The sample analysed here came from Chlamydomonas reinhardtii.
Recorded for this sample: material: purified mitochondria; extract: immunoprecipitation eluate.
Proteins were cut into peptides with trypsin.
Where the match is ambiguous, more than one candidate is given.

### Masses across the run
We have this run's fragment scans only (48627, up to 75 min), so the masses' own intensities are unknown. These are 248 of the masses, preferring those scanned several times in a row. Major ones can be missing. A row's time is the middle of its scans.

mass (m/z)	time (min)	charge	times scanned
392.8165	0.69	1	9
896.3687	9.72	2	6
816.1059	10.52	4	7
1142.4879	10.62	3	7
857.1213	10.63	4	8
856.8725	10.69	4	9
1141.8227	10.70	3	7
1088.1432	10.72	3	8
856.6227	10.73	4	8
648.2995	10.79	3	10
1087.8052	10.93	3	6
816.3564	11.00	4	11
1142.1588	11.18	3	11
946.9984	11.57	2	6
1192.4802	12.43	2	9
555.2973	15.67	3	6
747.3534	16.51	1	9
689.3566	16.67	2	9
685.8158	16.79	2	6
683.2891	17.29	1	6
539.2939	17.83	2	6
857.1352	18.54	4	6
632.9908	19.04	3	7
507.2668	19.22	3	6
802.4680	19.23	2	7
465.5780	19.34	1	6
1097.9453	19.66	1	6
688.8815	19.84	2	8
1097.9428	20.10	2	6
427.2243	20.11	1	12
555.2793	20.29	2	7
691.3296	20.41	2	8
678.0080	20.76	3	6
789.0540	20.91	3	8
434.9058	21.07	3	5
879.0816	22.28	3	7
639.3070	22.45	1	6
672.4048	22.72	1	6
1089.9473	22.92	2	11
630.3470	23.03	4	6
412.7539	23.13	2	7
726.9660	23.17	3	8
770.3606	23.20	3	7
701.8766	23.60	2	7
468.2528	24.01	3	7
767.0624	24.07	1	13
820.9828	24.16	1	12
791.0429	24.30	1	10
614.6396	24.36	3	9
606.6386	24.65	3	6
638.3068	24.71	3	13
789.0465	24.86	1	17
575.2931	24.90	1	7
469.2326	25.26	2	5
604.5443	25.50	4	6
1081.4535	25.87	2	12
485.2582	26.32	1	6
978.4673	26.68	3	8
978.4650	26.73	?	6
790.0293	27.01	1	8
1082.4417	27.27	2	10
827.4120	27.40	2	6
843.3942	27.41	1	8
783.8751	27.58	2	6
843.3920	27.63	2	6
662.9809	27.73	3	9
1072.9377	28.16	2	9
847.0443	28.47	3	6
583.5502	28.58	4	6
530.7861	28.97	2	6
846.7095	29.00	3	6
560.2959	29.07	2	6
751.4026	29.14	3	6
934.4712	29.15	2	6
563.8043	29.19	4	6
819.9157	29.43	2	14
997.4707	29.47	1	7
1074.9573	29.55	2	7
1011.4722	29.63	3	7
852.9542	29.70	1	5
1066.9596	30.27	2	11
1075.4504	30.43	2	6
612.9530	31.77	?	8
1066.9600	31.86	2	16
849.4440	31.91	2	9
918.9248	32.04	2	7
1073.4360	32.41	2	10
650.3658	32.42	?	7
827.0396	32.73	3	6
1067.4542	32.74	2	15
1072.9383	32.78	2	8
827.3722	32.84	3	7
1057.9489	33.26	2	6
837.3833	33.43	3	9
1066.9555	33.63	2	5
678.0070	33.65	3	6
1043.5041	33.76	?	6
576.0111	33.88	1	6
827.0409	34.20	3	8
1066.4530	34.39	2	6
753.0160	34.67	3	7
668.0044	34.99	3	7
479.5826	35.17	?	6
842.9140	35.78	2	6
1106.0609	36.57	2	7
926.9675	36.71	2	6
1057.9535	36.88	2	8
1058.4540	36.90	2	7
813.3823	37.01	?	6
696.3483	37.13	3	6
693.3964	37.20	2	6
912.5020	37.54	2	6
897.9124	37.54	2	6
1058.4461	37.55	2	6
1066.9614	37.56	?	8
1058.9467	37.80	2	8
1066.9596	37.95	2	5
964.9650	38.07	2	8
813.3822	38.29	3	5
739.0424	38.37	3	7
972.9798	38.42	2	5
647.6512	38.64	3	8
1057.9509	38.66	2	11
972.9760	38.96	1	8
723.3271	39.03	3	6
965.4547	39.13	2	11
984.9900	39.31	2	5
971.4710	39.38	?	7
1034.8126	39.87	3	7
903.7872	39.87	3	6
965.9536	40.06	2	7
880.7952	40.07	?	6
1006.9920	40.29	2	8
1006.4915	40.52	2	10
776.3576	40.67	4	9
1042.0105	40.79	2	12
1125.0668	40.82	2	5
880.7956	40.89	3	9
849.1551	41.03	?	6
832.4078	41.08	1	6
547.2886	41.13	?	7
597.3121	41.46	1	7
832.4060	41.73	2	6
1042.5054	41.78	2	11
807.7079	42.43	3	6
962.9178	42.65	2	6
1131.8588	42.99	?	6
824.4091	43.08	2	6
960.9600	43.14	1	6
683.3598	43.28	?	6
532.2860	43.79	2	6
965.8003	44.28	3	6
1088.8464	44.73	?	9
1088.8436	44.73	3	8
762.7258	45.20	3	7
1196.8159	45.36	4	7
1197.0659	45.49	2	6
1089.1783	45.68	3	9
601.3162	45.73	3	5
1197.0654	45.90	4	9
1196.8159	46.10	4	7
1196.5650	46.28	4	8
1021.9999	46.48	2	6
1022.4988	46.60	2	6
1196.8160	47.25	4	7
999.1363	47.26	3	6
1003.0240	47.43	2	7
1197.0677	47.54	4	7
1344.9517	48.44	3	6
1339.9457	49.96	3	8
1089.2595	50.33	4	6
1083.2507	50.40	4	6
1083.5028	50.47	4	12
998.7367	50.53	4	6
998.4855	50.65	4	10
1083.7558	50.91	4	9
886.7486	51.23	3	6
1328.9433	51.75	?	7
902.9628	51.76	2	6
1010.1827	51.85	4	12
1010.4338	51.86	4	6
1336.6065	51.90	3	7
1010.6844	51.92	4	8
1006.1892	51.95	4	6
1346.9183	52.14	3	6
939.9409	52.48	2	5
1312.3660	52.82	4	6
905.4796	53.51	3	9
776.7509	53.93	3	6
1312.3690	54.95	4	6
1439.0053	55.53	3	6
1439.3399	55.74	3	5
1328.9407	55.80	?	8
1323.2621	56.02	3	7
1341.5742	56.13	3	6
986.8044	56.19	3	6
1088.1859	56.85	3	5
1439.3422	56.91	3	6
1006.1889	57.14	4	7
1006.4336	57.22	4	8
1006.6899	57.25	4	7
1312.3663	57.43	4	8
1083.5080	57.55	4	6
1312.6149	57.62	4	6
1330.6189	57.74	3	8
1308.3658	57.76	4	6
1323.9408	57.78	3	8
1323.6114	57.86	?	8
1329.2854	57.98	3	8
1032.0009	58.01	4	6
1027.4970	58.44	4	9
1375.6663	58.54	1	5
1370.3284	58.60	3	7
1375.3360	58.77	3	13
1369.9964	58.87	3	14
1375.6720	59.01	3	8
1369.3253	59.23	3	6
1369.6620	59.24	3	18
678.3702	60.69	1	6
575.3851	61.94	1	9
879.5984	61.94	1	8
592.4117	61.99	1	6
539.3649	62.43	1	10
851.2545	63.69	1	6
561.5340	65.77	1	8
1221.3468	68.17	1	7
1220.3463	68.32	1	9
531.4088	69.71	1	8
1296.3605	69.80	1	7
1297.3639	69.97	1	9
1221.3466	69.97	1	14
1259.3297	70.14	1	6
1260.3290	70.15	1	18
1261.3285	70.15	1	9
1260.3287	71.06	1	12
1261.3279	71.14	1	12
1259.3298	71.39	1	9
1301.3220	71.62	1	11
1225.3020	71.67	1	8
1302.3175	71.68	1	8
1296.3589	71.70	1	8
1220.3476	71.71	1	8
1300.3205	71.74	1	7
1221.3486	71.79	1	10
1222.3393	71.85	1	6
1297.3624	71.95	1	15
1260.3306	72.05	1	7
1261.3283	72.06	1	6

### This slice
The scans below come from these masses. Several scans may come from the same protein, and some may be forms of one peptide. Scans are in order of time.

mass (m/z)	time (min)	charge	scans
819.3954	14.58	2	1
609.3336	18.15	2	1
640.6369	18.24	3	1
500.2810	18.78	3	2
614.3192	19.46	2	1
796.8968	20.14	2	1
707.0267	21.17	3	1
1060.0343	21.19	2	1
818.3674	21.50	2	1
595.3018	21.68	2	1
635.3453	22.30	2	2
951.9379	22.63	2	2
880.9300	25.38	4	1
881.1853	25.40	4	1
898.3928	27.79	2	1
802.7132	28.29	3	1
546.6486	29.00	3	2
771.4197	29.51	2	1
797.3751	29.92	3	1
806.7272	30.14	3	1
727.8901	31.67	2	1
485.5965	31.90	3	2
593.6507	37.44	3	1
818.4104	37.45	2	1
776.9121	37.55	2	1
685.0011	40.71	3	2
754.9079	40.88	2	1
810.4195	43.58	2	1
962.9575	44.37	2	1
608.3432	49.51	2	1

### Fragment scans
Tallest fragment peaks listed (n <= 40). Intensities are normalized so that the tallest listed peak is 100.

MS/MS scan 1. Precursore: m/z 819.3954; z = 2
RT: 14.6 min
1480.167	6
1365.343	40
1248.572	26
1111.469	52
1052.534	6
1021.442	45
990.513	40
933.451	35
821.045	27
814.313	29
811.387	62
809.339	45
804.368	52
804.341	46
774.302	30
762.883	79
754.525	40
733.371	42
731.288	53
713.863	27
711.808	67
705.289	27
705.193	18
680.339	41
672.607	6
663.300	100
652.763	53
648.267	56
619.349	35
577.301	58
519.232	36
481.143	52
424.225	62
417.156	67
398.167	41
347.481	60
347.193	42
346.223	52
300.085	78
Ions assigned:
  347.193 y3
  733.371 y7
  990.513 y10
  519.232 b4
  648.267 b5
  705.289 b6
  804.368 b7
  680.339 y13-NH3++
Putative IDs:
  TC[Carbamidomethyl]KEEGVTDSALEAK [99%]

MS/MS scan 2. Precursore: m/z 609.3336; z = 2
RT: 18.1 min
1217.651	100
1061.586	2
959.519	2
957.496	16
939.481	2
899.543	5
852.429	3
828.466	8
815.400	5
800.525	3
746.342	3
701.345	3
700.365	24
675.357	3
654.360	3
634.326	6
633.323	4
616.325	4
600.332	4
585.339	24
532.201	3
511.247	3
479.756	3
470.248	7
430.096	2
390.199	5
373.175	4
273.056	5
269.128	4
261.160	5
Ions assigned:
  585.339 y5
  700.365 y6
  828.466 y7
  957.496 y8
  261.160 b2
  390.199 b3
  633.323 b5
  939.481 y8-H2O
  470.248 y8-H2O++
  600.332 p-H2O++
  1217.651 p
  373.175 int. EKD
Putative IDs:
  FIEKDPALER [90%]

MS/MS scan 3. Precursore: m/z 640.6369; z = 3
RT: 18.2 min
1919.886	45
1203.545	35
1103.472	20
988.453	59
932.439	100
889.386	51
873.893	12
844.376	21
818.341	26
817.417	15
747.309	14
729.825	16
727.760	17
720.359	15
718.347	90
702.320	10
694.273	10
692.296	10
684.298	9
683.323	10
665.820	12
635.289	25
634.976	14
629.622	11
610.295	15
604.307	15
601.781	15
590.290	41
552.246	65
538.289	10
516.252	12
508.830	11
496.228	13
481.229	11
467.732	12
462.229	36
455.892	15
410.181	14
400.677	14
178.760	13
Ions assigned:
  462.229 y4
  590.290 y5
  718.347 y6
  817.417 y7
  932.439 y8
  516.252 y9++
  747.309 b6
  818.341 b7
  889.386 b8
  988.453 b9
  1103.472 b10
  552.246 b10++
  601.781 b11++
  729.825 b13++
  400.677 b7-H2O++
  1919.886 p
Putative IDs:
  QRDDMTAAVDVQQSEAR [99%]

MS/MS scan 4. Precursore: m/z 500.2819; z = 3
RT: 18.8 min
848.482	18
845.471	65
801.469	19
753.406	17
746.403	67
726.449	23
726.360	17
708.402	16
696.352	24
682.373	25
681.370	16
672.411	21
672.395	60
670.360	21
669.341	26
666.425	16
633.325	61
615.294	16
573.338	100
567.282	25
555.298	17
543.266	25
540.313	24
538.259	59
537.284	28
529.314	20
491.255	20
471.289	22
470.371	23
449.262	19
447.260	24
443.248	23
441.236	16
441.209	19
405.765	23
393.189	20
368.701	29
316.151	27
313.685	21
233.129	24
Ions assigned:
  447.260 y5
  633.325 y7
  746.403 y8
  845.471 y9
  555.298 b5
  441.209 b4-NH3
  537.284 b5-H2O
  538.259 b5-NH3
  368.701 b7-NH3++
  848.482 b8-H2O
Putative IDs:
  TKNNPVVLGESGVGK [80%]

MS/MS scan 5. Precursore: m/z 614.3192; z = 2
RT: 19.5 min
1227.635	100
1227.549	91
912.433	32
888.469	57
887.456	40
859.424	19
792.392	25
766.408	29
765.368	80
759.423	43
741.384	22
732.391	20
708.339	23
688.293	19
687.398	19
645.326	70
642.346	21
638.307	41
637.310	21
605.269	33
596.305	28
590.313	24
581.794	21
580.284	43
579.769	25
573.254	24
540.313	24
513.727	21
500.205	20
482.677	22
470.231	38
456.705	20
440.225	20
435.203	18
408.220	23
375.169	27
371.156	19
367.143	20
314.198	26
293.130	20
Ions assigned: no assignments
Putative IDs: unidentified

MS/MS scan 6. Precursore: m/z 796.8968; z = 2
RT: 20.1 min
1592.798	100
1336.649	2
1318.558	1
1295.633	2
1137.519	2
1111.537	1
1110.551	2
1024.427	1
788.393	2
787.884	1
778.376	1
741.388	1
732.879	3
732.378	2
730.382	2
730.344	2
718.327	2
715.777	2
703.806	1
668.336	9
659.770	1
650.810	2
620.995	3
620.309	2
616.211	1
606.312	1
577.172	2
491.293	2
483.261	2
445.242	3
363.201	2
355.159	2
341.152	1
Ions assigned:
  363.201 y3
  491.293 y4
  606.312 y5
  1110.551 y9
  668.336 y11++
  732.378 y12++
  483.261 b4
  355.159 b6-H2O++
  787.884 p-H2O++
  788.393 p-NH3++
  1592.798 p
  732.879 y12++ isotope
Putative IDs:
  [Acetyl]-SKPQEDFLDKTSR [99%]

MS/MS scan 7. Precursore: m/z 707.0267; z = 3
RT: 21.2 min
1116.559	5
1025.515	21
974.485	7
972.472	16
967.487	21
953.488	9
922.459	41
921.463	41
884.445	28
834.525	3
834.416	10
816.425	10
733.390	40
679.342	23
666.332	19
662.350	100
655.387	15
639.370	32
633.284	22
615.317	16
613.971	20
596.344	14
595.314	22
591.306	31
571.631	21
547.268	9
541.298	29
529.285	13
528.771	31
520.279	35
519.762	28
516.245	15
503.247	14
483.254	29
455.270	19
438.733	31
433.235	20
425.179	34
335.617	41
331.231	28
Ions assigned:
  433.235 y5
  520.279 y6
  591.306 y7
  662.350 y8
  733.390 y9
  834.416 y10
  921.463 y11
  483.254 b6
  596.344 b7
  503.247 y6-NH3
  816.425 y10-H2O
  974.485 y12-H2O
  1116.559 y14-H2O
  666.332 y16-H2O++
  967.487 b11-H2O
  922.459 y11 isotope
Putative IDs:
  AATPAAISSSQAAASTAAASGSAAK [90%]

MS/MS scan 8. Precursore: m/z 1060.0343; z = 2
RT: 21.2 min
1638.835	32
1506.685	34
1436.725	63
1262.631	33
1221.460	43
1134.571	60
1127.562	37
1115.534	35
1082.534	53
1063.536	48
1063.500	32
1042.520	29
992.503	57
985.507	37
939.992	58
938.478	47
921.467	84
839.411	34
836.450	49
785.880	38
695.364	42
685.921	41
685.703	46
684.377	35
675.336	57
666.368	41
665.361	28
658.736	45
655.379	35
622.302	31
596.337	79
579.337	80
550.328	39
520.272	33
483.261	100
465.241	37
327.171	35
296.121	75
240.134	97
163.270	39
The same neutral mass as scan 7, at another charge and at about the same time. The peaks in common include scan 7's b6, b7, y6 and y11.
Ions assigned:
  520.272 y6
  921.467 y11
  992.503 y12
  1063.536 y13
  1134.571 y14
  1262.631 y15
  675.336 y16++
  1436.725 y17
  938.478 y22++
  483.261 b6
  596.337 b7
  985.507 b11
  1127.562 b13
  1506.685 y18-NH3
  465.241 b6-H2O
  665.361 b8-H2O
  839.411 b10-H2O
  240.134 int. PAA
Putative IDs:
  AATPAAISSSQAAASTAAASGSAAK [90%]

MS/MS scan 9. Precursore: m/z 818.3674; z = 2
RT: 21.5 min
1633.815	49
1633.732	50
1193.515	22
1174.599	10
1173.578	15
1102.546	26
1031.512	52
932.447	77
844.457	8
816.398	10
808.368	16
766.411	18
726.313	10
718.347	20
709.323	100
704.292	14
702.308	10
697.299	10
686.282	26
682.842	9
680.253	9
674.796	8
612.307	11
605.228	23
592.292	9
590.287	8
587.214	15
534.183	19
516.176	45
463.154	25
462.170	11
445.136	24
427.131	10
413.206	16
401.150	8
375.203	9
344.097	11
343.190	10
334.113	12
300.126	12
Against scan 3, the neutral mass is about 284.17 Da lighter. Recurring here: that scan's y5, y6 and y8. Moved by the same mass: that scan's b7 to 534.183 (b5 here), b8 to 605.228 (b6 here), b9 to 704.292 (b7 here).
Ions assigned:
  375.203 y3
  590.287 y5
  718.347 y6
  932.447 y8
  1031.512 y9
  1102.546 y10
  1173.578 y11
  463.154 b4
  534.183 b5
  605.228 b6
  704.292 b7
  344.097 b3-H2O
  445.136 b4-H2O
  516.176 b5-H2O
  587.214 b6-H2O
  686.282 b7-H2O
  334.113 a3
Putative IDs:
  DDMTAAVDVQQSEAR [99%]

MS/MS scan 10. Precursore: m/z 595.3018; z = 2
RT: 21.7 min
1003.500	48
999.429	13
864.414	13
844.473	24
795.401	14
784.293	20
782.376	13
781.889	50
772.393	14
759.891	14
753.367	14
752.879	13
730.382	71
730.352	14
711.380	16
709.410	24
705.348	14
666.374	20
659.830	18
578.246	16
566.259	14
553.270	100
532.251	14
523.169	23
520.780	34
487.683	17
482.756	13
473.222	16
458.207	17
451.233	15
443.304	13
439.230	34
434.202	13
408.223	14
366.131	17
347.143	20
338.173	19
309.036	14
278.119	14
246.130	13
Ions assigned:
  730.382 y7
  1003.500 y9
  347.143 b3
Putative IDs:
  SVC[Carbamidomethyl]IGAEQGLR [90%]

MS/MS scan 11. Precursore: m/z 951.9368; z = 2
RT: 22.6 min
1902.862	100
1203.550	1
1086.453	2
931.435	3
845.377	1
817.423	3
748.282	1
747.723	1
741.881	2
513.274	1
Ions assigned:
  817.423 y7
  1086.453 b10
  1902.862 p
Putative IDs:
  [Gln->pyro-Glu]-QRDDMTAAVDVQQSEAR [60%]

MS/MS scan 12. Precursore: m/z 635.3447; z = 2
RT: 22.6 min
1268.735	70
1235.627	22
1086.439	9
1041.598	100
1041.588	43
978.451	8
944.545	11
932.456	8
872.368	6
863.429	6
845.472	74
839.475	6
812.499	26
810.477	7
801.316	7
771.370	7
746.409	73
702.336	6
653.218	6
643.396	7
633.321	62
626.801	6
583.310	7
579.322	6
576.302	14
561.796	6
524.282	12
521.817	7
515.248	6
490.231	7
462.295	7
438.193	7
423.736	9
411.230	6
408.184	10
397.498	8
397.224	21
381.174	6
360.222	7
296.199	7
Ions assigned:
  360.222 y4
  576.302 y6
  633.321 y7
  746.409 y8
  845.472 y9
  944.545 y10
  1041.598 y11
  524.282 b5
  408.184 b4-NH3
  296.199 int. PVV
Putative IDs:
  NNPVVLGESGVGK [99%]

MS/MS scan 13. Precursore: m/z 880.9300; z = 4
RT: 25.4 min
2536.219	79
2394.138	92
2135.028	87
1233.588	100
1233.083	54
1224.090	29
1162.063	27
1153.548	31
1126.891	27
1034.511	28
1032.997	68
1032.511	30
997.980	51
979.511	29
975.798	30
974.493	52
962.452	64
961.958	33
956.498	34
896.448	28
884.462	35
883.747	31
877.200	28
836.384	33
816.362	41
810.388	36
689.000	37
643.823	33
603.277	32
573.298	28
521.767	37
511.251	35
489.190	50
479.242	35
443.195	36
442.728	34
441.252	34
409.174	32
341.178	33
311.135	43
Ions assigned:
  810.388 y14++
  1032.511 y20++
  2135.028 y21
  1162.063 y23++
  2394.138 y24
  1233.083 y25++
  2536.219 y26
  975.798 y30+++
  1126.891 y35+++
  341.178 b4
  1153.548 y23-NH3++
  1224.090 y25-H2O++
  1233.588 y25++ isotope
Putative IDs:
  AATPAAISSSQAAASTAAASGSAAKAEEKQPEFDEAK [90%]

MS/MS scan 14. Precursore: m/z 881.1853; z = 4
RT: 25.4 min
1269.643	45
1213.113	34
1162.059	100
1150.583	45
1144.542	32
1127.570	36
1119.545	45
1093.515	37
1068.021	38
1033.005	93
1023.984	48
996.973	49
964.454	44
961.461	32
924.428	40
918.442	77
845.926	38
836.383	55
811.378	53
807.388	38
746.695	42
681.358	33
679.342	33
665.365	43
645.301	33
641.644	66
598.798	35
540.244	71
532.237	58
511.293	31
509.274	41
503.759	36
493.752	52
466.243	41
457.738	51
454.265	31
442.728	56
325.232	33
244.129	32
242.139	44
Ions assigned:
  845.926 y15++
  961.461 y18++
  996.973 y19++
  1068.021 y21++
  1162.059 y23++
  244.129 b3
  1127.570 b13
  1023.984 y20-NH3++
  665.365 b8-H2O
Putative IDs:
  AATPAAISSSQAAASTAAASGSAAKAEEKQPEFDEAK as its M+1 isotope [60%]

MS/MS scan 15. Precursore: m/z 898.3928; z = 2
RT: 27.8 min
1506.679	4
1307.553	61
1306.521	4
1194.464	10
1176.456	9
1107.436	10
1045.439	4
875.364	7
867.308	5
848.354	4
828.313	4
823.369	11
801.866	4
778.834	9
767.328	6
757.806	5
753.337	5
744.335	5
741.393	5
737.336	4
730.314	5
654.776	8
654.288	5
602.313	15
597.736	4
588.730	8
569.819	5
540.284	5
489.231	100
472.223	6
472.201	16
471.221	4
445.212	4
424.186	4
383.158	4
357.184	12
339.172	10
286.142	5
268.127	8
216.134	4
Ions assigned:
  489.231 y5
  602.313 y6
  730.314 b7
  1107.436 b10
  1194.464 b11
  597.736 b11++
  1307.553 b12
  654.288 b12++
  753.337 b14++
  471.221 y5-H2O
  472.201 y5-NH3
  828.313 b8-NH3
  1176.456 b11-H2O
  588.730 b11-H2O++
  744.335 b14-H2O++
  823.369 b16-H2O++
  286.142 int. PTS
Putative IDs:
  DGSEANRDDFSLPTSAN [90%]

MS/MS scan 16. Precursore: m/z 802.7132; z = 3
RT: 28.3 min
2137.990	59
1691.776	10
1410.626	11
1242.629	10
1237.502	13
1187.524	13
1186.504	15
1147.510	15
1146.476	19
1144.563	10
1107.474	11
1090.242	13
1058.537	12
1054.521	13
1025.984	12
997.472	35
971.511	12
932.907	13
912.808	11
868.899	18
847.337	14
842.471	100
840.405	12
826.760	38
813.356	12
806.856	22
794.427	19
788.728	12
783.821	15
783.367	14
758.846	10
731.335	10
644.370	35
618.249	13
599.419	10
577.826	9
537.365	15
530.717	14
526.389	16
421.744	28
Ions assigned:
  644.370 y6
  842.471 y8
  971.511 y9
  1058.537 y10
  847.337 b7
  618.249 b11++
Putative IDs:
  VM[Oxidation]YNHGEAGMEISEPTPTALSR [80%]
  VMYNHGEAGM[Oxidation]EISEPTPTALSR [10%]
Positional isomers that this scan does not fully resolve.

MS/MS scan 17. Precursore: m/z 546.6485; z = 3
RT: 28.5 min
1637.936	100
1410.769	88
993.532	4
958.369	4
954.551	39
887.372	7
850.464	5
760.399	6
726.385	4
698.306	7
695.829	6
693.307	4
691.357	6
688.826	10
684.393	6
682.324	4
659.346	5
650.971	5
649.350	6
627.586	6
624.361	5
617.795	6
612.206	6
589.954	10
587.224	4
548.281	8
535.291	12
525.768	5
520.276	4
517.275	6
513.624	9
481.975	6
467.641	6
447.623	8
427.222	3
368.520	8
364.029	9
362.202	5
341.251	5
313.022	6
Ions assigned:
  954.551 y8
  535.291 y9++
  649.350 y11++
  1410.769 y12
  513.624 y13+++
  341.251 b3
  684.393 b6
  1637.936 p
Putative IDs:
  VKLDLDQRPAVLDR [90%]

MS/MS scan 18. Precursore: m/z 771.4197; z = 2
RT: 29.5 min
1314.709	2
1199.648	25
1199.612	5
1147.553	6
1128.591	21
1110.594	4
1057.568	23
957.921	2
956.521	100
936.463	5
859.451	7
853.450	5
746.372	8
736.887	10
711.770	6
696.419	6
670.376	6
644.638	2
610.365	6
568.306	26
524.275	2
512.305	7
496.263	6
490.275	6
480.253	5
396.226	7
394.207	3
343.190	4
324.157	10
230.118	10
Ions assigned:
  746.372 y7
  859.451 y8
  956.521 y9
  1057.568 y10
  1128.591 y11
  1199.648 y12
  230.118 b2
  1110.594 y11-H2O
  396.226 b4-H2O
  568.306 b6-H2O
Putative IDs:
  TQLAATPLAADSNIR [99%]

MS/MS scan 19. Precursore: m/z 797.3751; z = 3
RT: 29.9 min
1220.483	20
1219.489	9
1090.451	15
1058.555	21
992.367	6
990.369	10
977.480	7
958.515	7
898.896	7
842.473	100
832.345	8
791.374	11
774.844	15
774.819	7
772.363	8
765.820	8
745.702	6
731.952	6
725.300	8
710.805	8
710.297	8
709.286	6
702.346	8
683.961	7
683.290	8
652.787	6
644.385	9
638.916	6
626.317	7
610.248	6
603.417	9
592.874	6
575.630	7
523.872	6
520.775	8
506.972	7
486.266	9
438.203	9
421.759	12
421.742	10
Ions assigned:
  644.385 y6
  842.473 y8
  421.742 y8++
  486.266 y9++
  1058.555 y10
  1090.451 b10
  1219.489 b11
  610.248 b11++
  710.297 b13++
  774.819 b14++
  520.775 y10-H2O++
  765.820 b14-H2O++
  791.374 p-H2O+++
  710.805 b13++ isotope
Putative IDs:
  VMYNHGEAGMEISEPTPTALSR [90%]

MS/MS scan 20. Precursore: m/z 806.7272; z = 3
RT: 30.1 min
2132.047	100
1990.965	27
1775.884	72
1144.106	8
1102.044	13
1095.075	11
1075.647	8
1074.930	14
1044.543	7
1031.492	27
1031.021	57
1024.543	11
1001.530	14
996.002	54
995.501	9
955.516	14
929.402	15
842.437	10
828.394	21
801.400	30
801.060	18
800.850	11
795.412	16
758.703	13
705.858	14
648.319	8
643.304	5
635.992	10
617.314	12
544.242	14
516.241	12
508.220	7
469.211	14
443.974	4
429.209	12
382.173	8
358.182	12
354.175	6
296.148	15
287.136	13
Ions assigned:
  795.412 y14++
  1775.884 y16
  995.501 y18++
  1031.021 y19++
  2132.047 y20
  1102.044 y21++
  287.136 b4
  429.209 b6
  544.242 b7
  643.304 b8
  828.394 b18-NH3++
  516.241 a7
  801.060 p-NH3+++
  801.400 p-NH3+++ isotope
Putative IDs:
  GSAAAADVGEGSEERATLITEVER [90%]

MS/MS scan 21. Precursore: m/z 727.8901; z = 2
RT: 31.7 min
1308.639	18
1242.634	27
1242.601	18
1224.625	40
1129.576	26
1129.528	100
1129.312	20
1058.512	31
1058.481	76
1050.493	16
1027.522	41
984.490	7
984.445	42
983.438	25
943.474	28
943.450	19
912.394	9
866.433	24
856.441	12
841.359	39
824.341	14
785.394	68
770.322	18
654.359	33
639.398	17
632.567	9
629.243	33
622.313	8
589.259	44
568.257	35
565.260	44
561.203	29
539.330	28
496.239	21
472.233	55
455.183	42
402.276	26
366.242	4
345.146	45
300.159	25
Ions assigned:
  402.276 y4
  539.330 y5
  654.359 y6
  785.394 y7
  856.441 y8
  943.474 y9
  472.233 y9++
  1058.481 y10
  1129.528 y11
  565.260 y11++
  1242.601 y12
  1308.639 b13
  1224.625 y12-H2O
Putative IDs:
  LVLADSAMDHLAAK [99%]

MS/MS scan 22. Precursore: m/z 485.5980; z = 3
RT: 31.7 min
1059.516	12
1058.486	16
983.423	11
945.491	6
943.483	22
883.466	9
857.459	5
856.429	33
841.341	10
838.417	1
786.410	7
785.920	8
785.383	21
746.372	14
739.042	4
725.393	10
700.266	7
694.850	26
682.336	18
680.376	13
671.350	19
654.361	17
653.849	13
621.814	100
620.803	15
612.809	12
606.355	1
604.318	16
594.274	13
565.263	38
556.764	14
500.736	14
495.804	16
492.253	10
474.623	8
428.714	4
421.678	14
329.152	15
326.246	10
The same neutral mass as scan 21, in a different charge state and at about the same time. The peaks in common include that scan's y6, y7, y8, y9, y10 and y11++.
Ions assigned:
  654.361 y6
  785.383 y7
  856.429 y8
  428.714 y8++
  943.483 y9
  1058.486 y10
  565.263 y11++
  621.814 y12++
  671.350 y13++
  326.246 b3
  838.417 y8-H2O
  556.764 y11-NH3++
  612.809 y12-H2O++
Putative IDs:
  LVLADSAMDHLAAK [99%]

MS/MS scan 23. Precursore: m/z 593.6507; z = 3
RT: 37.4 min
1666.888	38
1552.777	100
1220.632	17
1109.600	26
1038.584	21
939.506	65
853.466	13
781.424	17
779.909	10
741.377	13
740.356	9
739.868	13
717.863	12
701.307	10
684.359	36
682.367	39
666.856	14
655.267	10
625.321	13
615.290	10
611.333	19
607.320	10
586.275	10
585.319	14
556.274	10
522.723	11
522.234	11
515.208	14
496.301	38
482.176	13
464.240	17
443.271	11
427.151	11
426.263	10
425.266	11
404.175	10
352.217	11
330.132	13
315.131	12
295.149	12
Ions assigned:
  425.266 y3
  496.301 y4
  611.333 y5
  682.367 y6
  781.424 y7
  939.506 y9
  1038.584 y10
  1109.600 y11
  684.359 y13++
  1552.777 y15
  741.377 b7
  295.149 y2-NH3
  1220.632 y12-H2O
  739.868 y14-NH3++
  315.131 int. GQE
  330.132 int. EEA
Putative IDs:
  IIGQEEAVSAVADAIHR [99%]

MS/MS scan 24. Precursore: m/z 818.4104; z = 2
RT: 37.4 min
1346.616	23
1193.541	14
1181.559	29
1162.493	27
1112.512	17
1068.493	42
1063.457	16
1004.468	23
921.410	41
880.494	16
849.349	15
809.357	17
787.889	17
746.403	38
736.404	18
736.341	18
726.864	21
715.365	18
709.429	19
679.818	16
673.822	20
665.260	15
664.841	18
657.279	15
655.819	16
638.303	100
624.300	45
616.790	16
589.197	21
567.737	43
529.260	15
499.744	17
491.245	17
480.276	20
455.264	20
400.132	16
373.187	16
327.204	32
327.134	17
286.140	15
Ions assigned:
  736.341 y6
  921.410 y8
  1068.493 y9
  1181.559 y10
  327.204 b4
  455.264 b5
Putative IDs:
  ALAAQLFNAEDAM[Oxidation]VR [90%]

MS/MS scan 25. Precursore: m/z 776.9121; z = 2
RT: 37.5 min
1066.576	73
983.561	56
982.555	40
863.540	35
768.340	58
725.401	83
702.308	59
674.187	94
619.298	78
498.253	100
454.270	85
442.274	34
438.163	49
Ions assigned: no assignments
Putative IDs: unassigned

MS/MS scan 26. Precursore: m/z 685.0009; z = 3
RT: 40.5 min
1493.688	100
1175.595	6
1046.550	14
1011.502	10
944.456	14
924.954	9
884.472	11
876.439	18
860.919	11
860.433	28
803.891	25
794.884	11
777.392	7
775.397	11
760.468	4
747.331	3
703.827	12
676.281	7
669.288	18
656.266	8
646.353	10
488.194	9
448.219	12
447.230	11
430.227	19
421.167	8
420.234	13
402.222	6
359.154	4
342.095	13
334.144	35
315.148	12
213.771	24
Ions assigned:
  646.353 y5
  775.397 y6
  876.439 y7
  1046.550 y9
  1175.595 y10
  703.827 y12++
  1493.688 y13
  803.891 y14++
  860.433 y15++
  924.954 y16++
  334.144 b3
  447.230 b4
  794.884 y14-H2O++
  944.456 y17-H2O++
Putative IDs:
  FGEILSC[Carbamidomethyl]AEGLTEDDLRK [99%]

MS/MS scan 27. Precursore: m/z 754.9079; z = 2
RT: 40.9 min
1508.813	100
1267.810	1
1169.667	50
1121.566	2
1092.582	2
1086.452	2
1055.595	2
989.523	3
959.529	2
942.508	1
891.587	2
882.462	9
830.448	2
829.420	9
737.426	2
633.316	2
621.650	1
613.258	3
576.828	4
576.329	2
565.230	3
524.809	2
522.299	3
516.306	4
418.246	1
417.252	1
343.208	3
Ions assigned:
  417.252 y3
  633.316 y5
  959.529 y8
  1169.667 y10
  1092.582 b10
  829.420 y7-NH3
  942.508 y8-NH3
  1055.595 y9-NH3
  576.329 y10-H2O++
  576.828 y10-NH3++
  1508.813 p
Putative IDs:
  [Gln->pyro-Glu]-QLDPLIGRTDELR [90%]

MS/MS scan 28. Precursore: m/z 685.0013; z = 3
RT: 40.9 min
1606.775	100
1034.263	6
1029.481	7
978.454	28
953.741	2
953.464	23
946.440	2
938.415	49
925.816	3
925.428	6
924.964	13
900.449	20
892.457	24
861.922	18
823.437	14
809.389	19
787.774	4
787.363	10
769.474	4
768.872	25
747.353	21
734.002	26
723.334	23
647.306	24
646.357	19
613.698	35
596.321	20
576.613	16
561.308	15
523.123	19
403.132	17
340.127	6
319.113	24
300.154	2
Ions assigned:
  646.357 y5
  747.353 y13++
  1606.775 y14
  924.964 y16++
  953.464 y17++
Putative IDs:
  FGEILSC[Carbamidomethyl]AEGLTEDDLRK [90%]

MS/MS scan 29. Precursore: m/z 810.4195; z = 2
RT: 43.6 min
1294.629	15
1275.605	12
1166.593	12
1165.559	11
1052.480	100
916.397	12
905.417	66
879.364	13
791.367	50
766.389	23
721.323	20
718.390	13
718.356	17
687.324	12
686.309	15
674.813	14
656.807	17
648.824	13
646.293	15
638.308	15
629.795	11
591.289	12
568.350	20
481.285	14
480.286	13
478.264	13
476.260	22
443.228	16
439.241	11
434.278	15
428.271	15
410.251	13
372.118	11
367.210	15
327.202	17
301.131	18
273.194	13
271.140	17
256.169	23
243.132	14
Relative to scan 24, the neutral mass is about 15.98 Da lighter. Recurring here: that scan's b4. Moved by the same mass: scan 24's y8 to 905.417, y10 to 1165.559.
Ions assigned:
  476.260 y4
  591.289 y5
  791.367 y7
  905.417 y8
  1052.480 y9
  1165.559 y10
  718.356 y13++
  256.169 b3
  327.202 b4
  568.350 b6
  1275.605 y11-H2O
  638.308 y11-H2O++
  766.389 y14-NH3++
  271.140 int. AAQ
Putative IDs:
  ALAAQLFNAEDAMVR [99%]

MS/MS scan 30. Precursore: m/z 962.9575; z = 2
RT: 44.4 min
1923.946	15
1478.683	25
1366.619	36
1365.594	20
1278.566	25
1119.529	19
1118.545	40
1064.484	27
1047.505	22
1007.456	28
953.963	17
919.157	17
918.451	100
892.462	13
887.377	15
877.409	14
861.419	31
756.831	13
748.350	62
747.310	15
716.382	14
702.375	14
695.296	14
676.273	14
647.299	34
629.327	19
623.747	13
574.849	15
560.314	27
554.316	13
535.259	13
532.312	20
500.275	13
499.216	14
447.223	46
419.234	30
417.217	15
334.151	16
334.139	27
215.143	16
Compared with scan 26, the neutral mass is about 128.08 Da lighter. Recurring here: that scan's b3 and b4. Moved by the same mass: scan 26's y7 to 748.350 (y6 here), y9 to 918.451 (y8 here), y10 to 1047.505 (y9 here), y13 to 1365.594 (y12 here).
Ions assigned:
  647.299 y5
  748.350 y6
  861.419 y7
  918.451 y8
  1047.505 y9
  1118.545 y10
  1278.566 y11
  1365.594 y12
  1478.683 y13
  334.139 b3
  447.223 b4
  560.314 b5
  1007.456 b9
  1064.484 b10
  629.327 b6-H2O
  532.312 a5
  953.963 p-H2O++
Putative IDs:
  FGEILSC[Carbamidomethyl]AEGLTEDDLR [99%]

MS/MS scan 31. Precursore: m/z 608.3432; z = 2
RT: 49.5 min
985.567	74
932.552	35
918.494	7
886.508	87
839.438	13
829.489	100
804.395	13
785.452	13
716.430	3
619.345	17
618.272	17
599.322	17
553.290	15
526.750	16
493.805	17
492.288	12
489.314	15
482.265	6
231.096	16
Ions assigned:
  619.345 y5
  829.489 y7
  886.508 y8
  985.567 y9
  231.096 b2
  599.322 p-H2O++
Putative IDs:
  TEVGPLMDLLK [90%]

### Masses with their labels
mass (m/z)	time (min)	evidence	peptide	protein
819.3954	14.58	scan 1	TC[Carbamidomethyl]KEEGVTDSALEAK	Peroxisomal biogenesis factor 11 (A0A2K3D6X8)
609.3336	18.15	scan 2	FIEKDPALER	Clp R domain-containing protein (A0A2K3D7B7)
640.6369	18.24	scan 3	QRDDMTAAVDVQQSEAR	Clp R domain-containing protein (A0A2K3D7B7)
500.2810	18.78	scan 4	TKNNPVVLGESGVGK (uncertain)	Clp R domain-containing protein (A0A2K3D7B7), if the peptide is right
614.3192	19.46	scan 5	unknown	-
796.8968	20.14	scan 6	[Acetyl]-SKPQEDFLDKTSR	Peroxisomal biogenesis factor 11 (A0A2K3D6X8)
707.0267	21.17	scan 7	AATPAAISSSQAAASTAAASGSAAK	Clp R domain-containing protein (A0A2K3D7B7)
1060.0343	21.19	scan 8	AATPAAISSSQAAASTAAASGSAAK	Clp R domain-containing protein (A0A2K3D7B7)
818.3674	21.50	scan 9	DDMTAAVDVQQSEAR	Clp R domain-containing protein (A0A2K3D7B7)
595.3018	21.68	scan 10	SVC[Carbamidomethyl]IGAEQGLR	Uncharacterized protein (A8IPZ5)
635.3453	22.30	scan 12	NNPVVLGESGVGK	Clp R domain-containing protein (A0A2K3D7B7)
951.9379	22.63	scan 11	[Gln->pyro-Glu]-QRDDMTAAVDVQQSEAR (uncertain)	Clp R domain-containing protein (A0A2K3D7B7), if the peptide is right
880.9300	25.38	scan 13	AATPAAISSSQAAASTAAASGSAAKAEEKQPEFDEAK	Clp R domain-containing protein (A0A2K3D7B7)
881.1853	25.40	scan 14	AATPAAISSSQAAASTAAASGSAAKAEEKQPEFDEAK as its M+1 isotope (uncertain)	Clp R domain-containing protein (A0A2K3D7B7), if the peptide is right
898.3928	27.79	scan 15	DGSEANRDDFSLPTSAN	Clp R domain-containing protein (A0A2K3D7B7)
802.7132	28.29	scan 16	VM[Oxidation]YNHGEAGMEISEPTPTALSR (site uncertain)	Clp R domain-containing protein (A0A2K3D7B7)
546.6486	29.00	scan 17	VKLDLDQRPAVLDR	Clp R domain-containing protein (A0A2K3D7B7)
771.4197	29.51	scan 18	TQLAATPLAADSNIR	Clp R domain-containing protein (A0A2K3D7B7)
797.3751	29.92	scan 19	VMYNHGEAGMEISEPTPTALSR	Clp R domain-containing protein (A0A2K3D7B7)
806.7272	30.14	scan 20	GSAAAADVGEGSEERATLITEVER	Uncharacterized protein (A8IPZ5)
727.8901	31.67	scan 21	LVLADSAMDHLAAK	Clp R domain-containing protein (A0A2K3D7B7)
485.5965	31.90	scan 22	LVLADSAMDHLAAK	Clp R domain-containing protein (A0A2K3D7B7)
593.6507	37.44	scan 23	IIGQEEAVSAVADAIHR	Clp R domain-containing protein (A0A2K3D7B7)
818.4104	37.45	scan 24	ALAAQLFNAEDAM[Oxidation]VR	Clp R domain-containing protein (A0A2K3D7B7)
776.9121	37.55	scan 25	unknown	-
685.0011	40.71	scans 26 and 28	FGEILSC[Carbamidomethyl]AEGLTEDDLRK	Clp R domain-containing protein (A0A2K3D7B7)
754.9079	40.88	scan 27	[Gln->pyro-Glu]-QLDPLIGRTDELR	Clp R domain-containing protein (A0A2K3D7B7)
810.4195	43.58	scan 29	ALAAQLFNAEDAMVR	Clp R domain-containing protein (A0A2K3D7B7)
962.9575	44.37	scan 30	FGEILSC[Carbamidomethyl]AEGLTEDDLR	Clp R domain-containing protein (A0A2K3D7B7)
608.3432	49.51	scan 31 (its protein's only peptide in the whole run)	TEVGPLMDLLK	MHD2 domain-containing protein (A0A2K3D823) (rests on one peptide)

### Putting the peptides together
- Scans 1 and 6: 2 peptides of Peroxisomal biogenesis factor 11 (CHLRE_12g540500v5, A0A2K3D6X8). These scans cover residues 2-14 and 162-176 of its 237 residues.
- Scans 2, 3, 7, 8, 9, 12, 13, 15, 16, 17, 18, 19, 21, 22, 23, 24, 26, 27, 28, 29 and 30: 16 peptides of Clp R domain-containing protein (CHLRE_11g467575v5, A0A2K3D7B7). These scans cover residues 57-93, 132-149, 156-177, 190-202, 214-226, 359-368, 438-451, 513-529, 661-677, 708-722, 826-840, 895-908 and 1069-1085 of its 1085 residues. Scans 4, 11 and 14 may belong here too.
- Scans 10 and 20: 2 peptides of Uncharacterized protein (CHLRE_17g703850v5, A8IPZ5). These scans cover residues 401-424 and 438-448 of its 749 residues.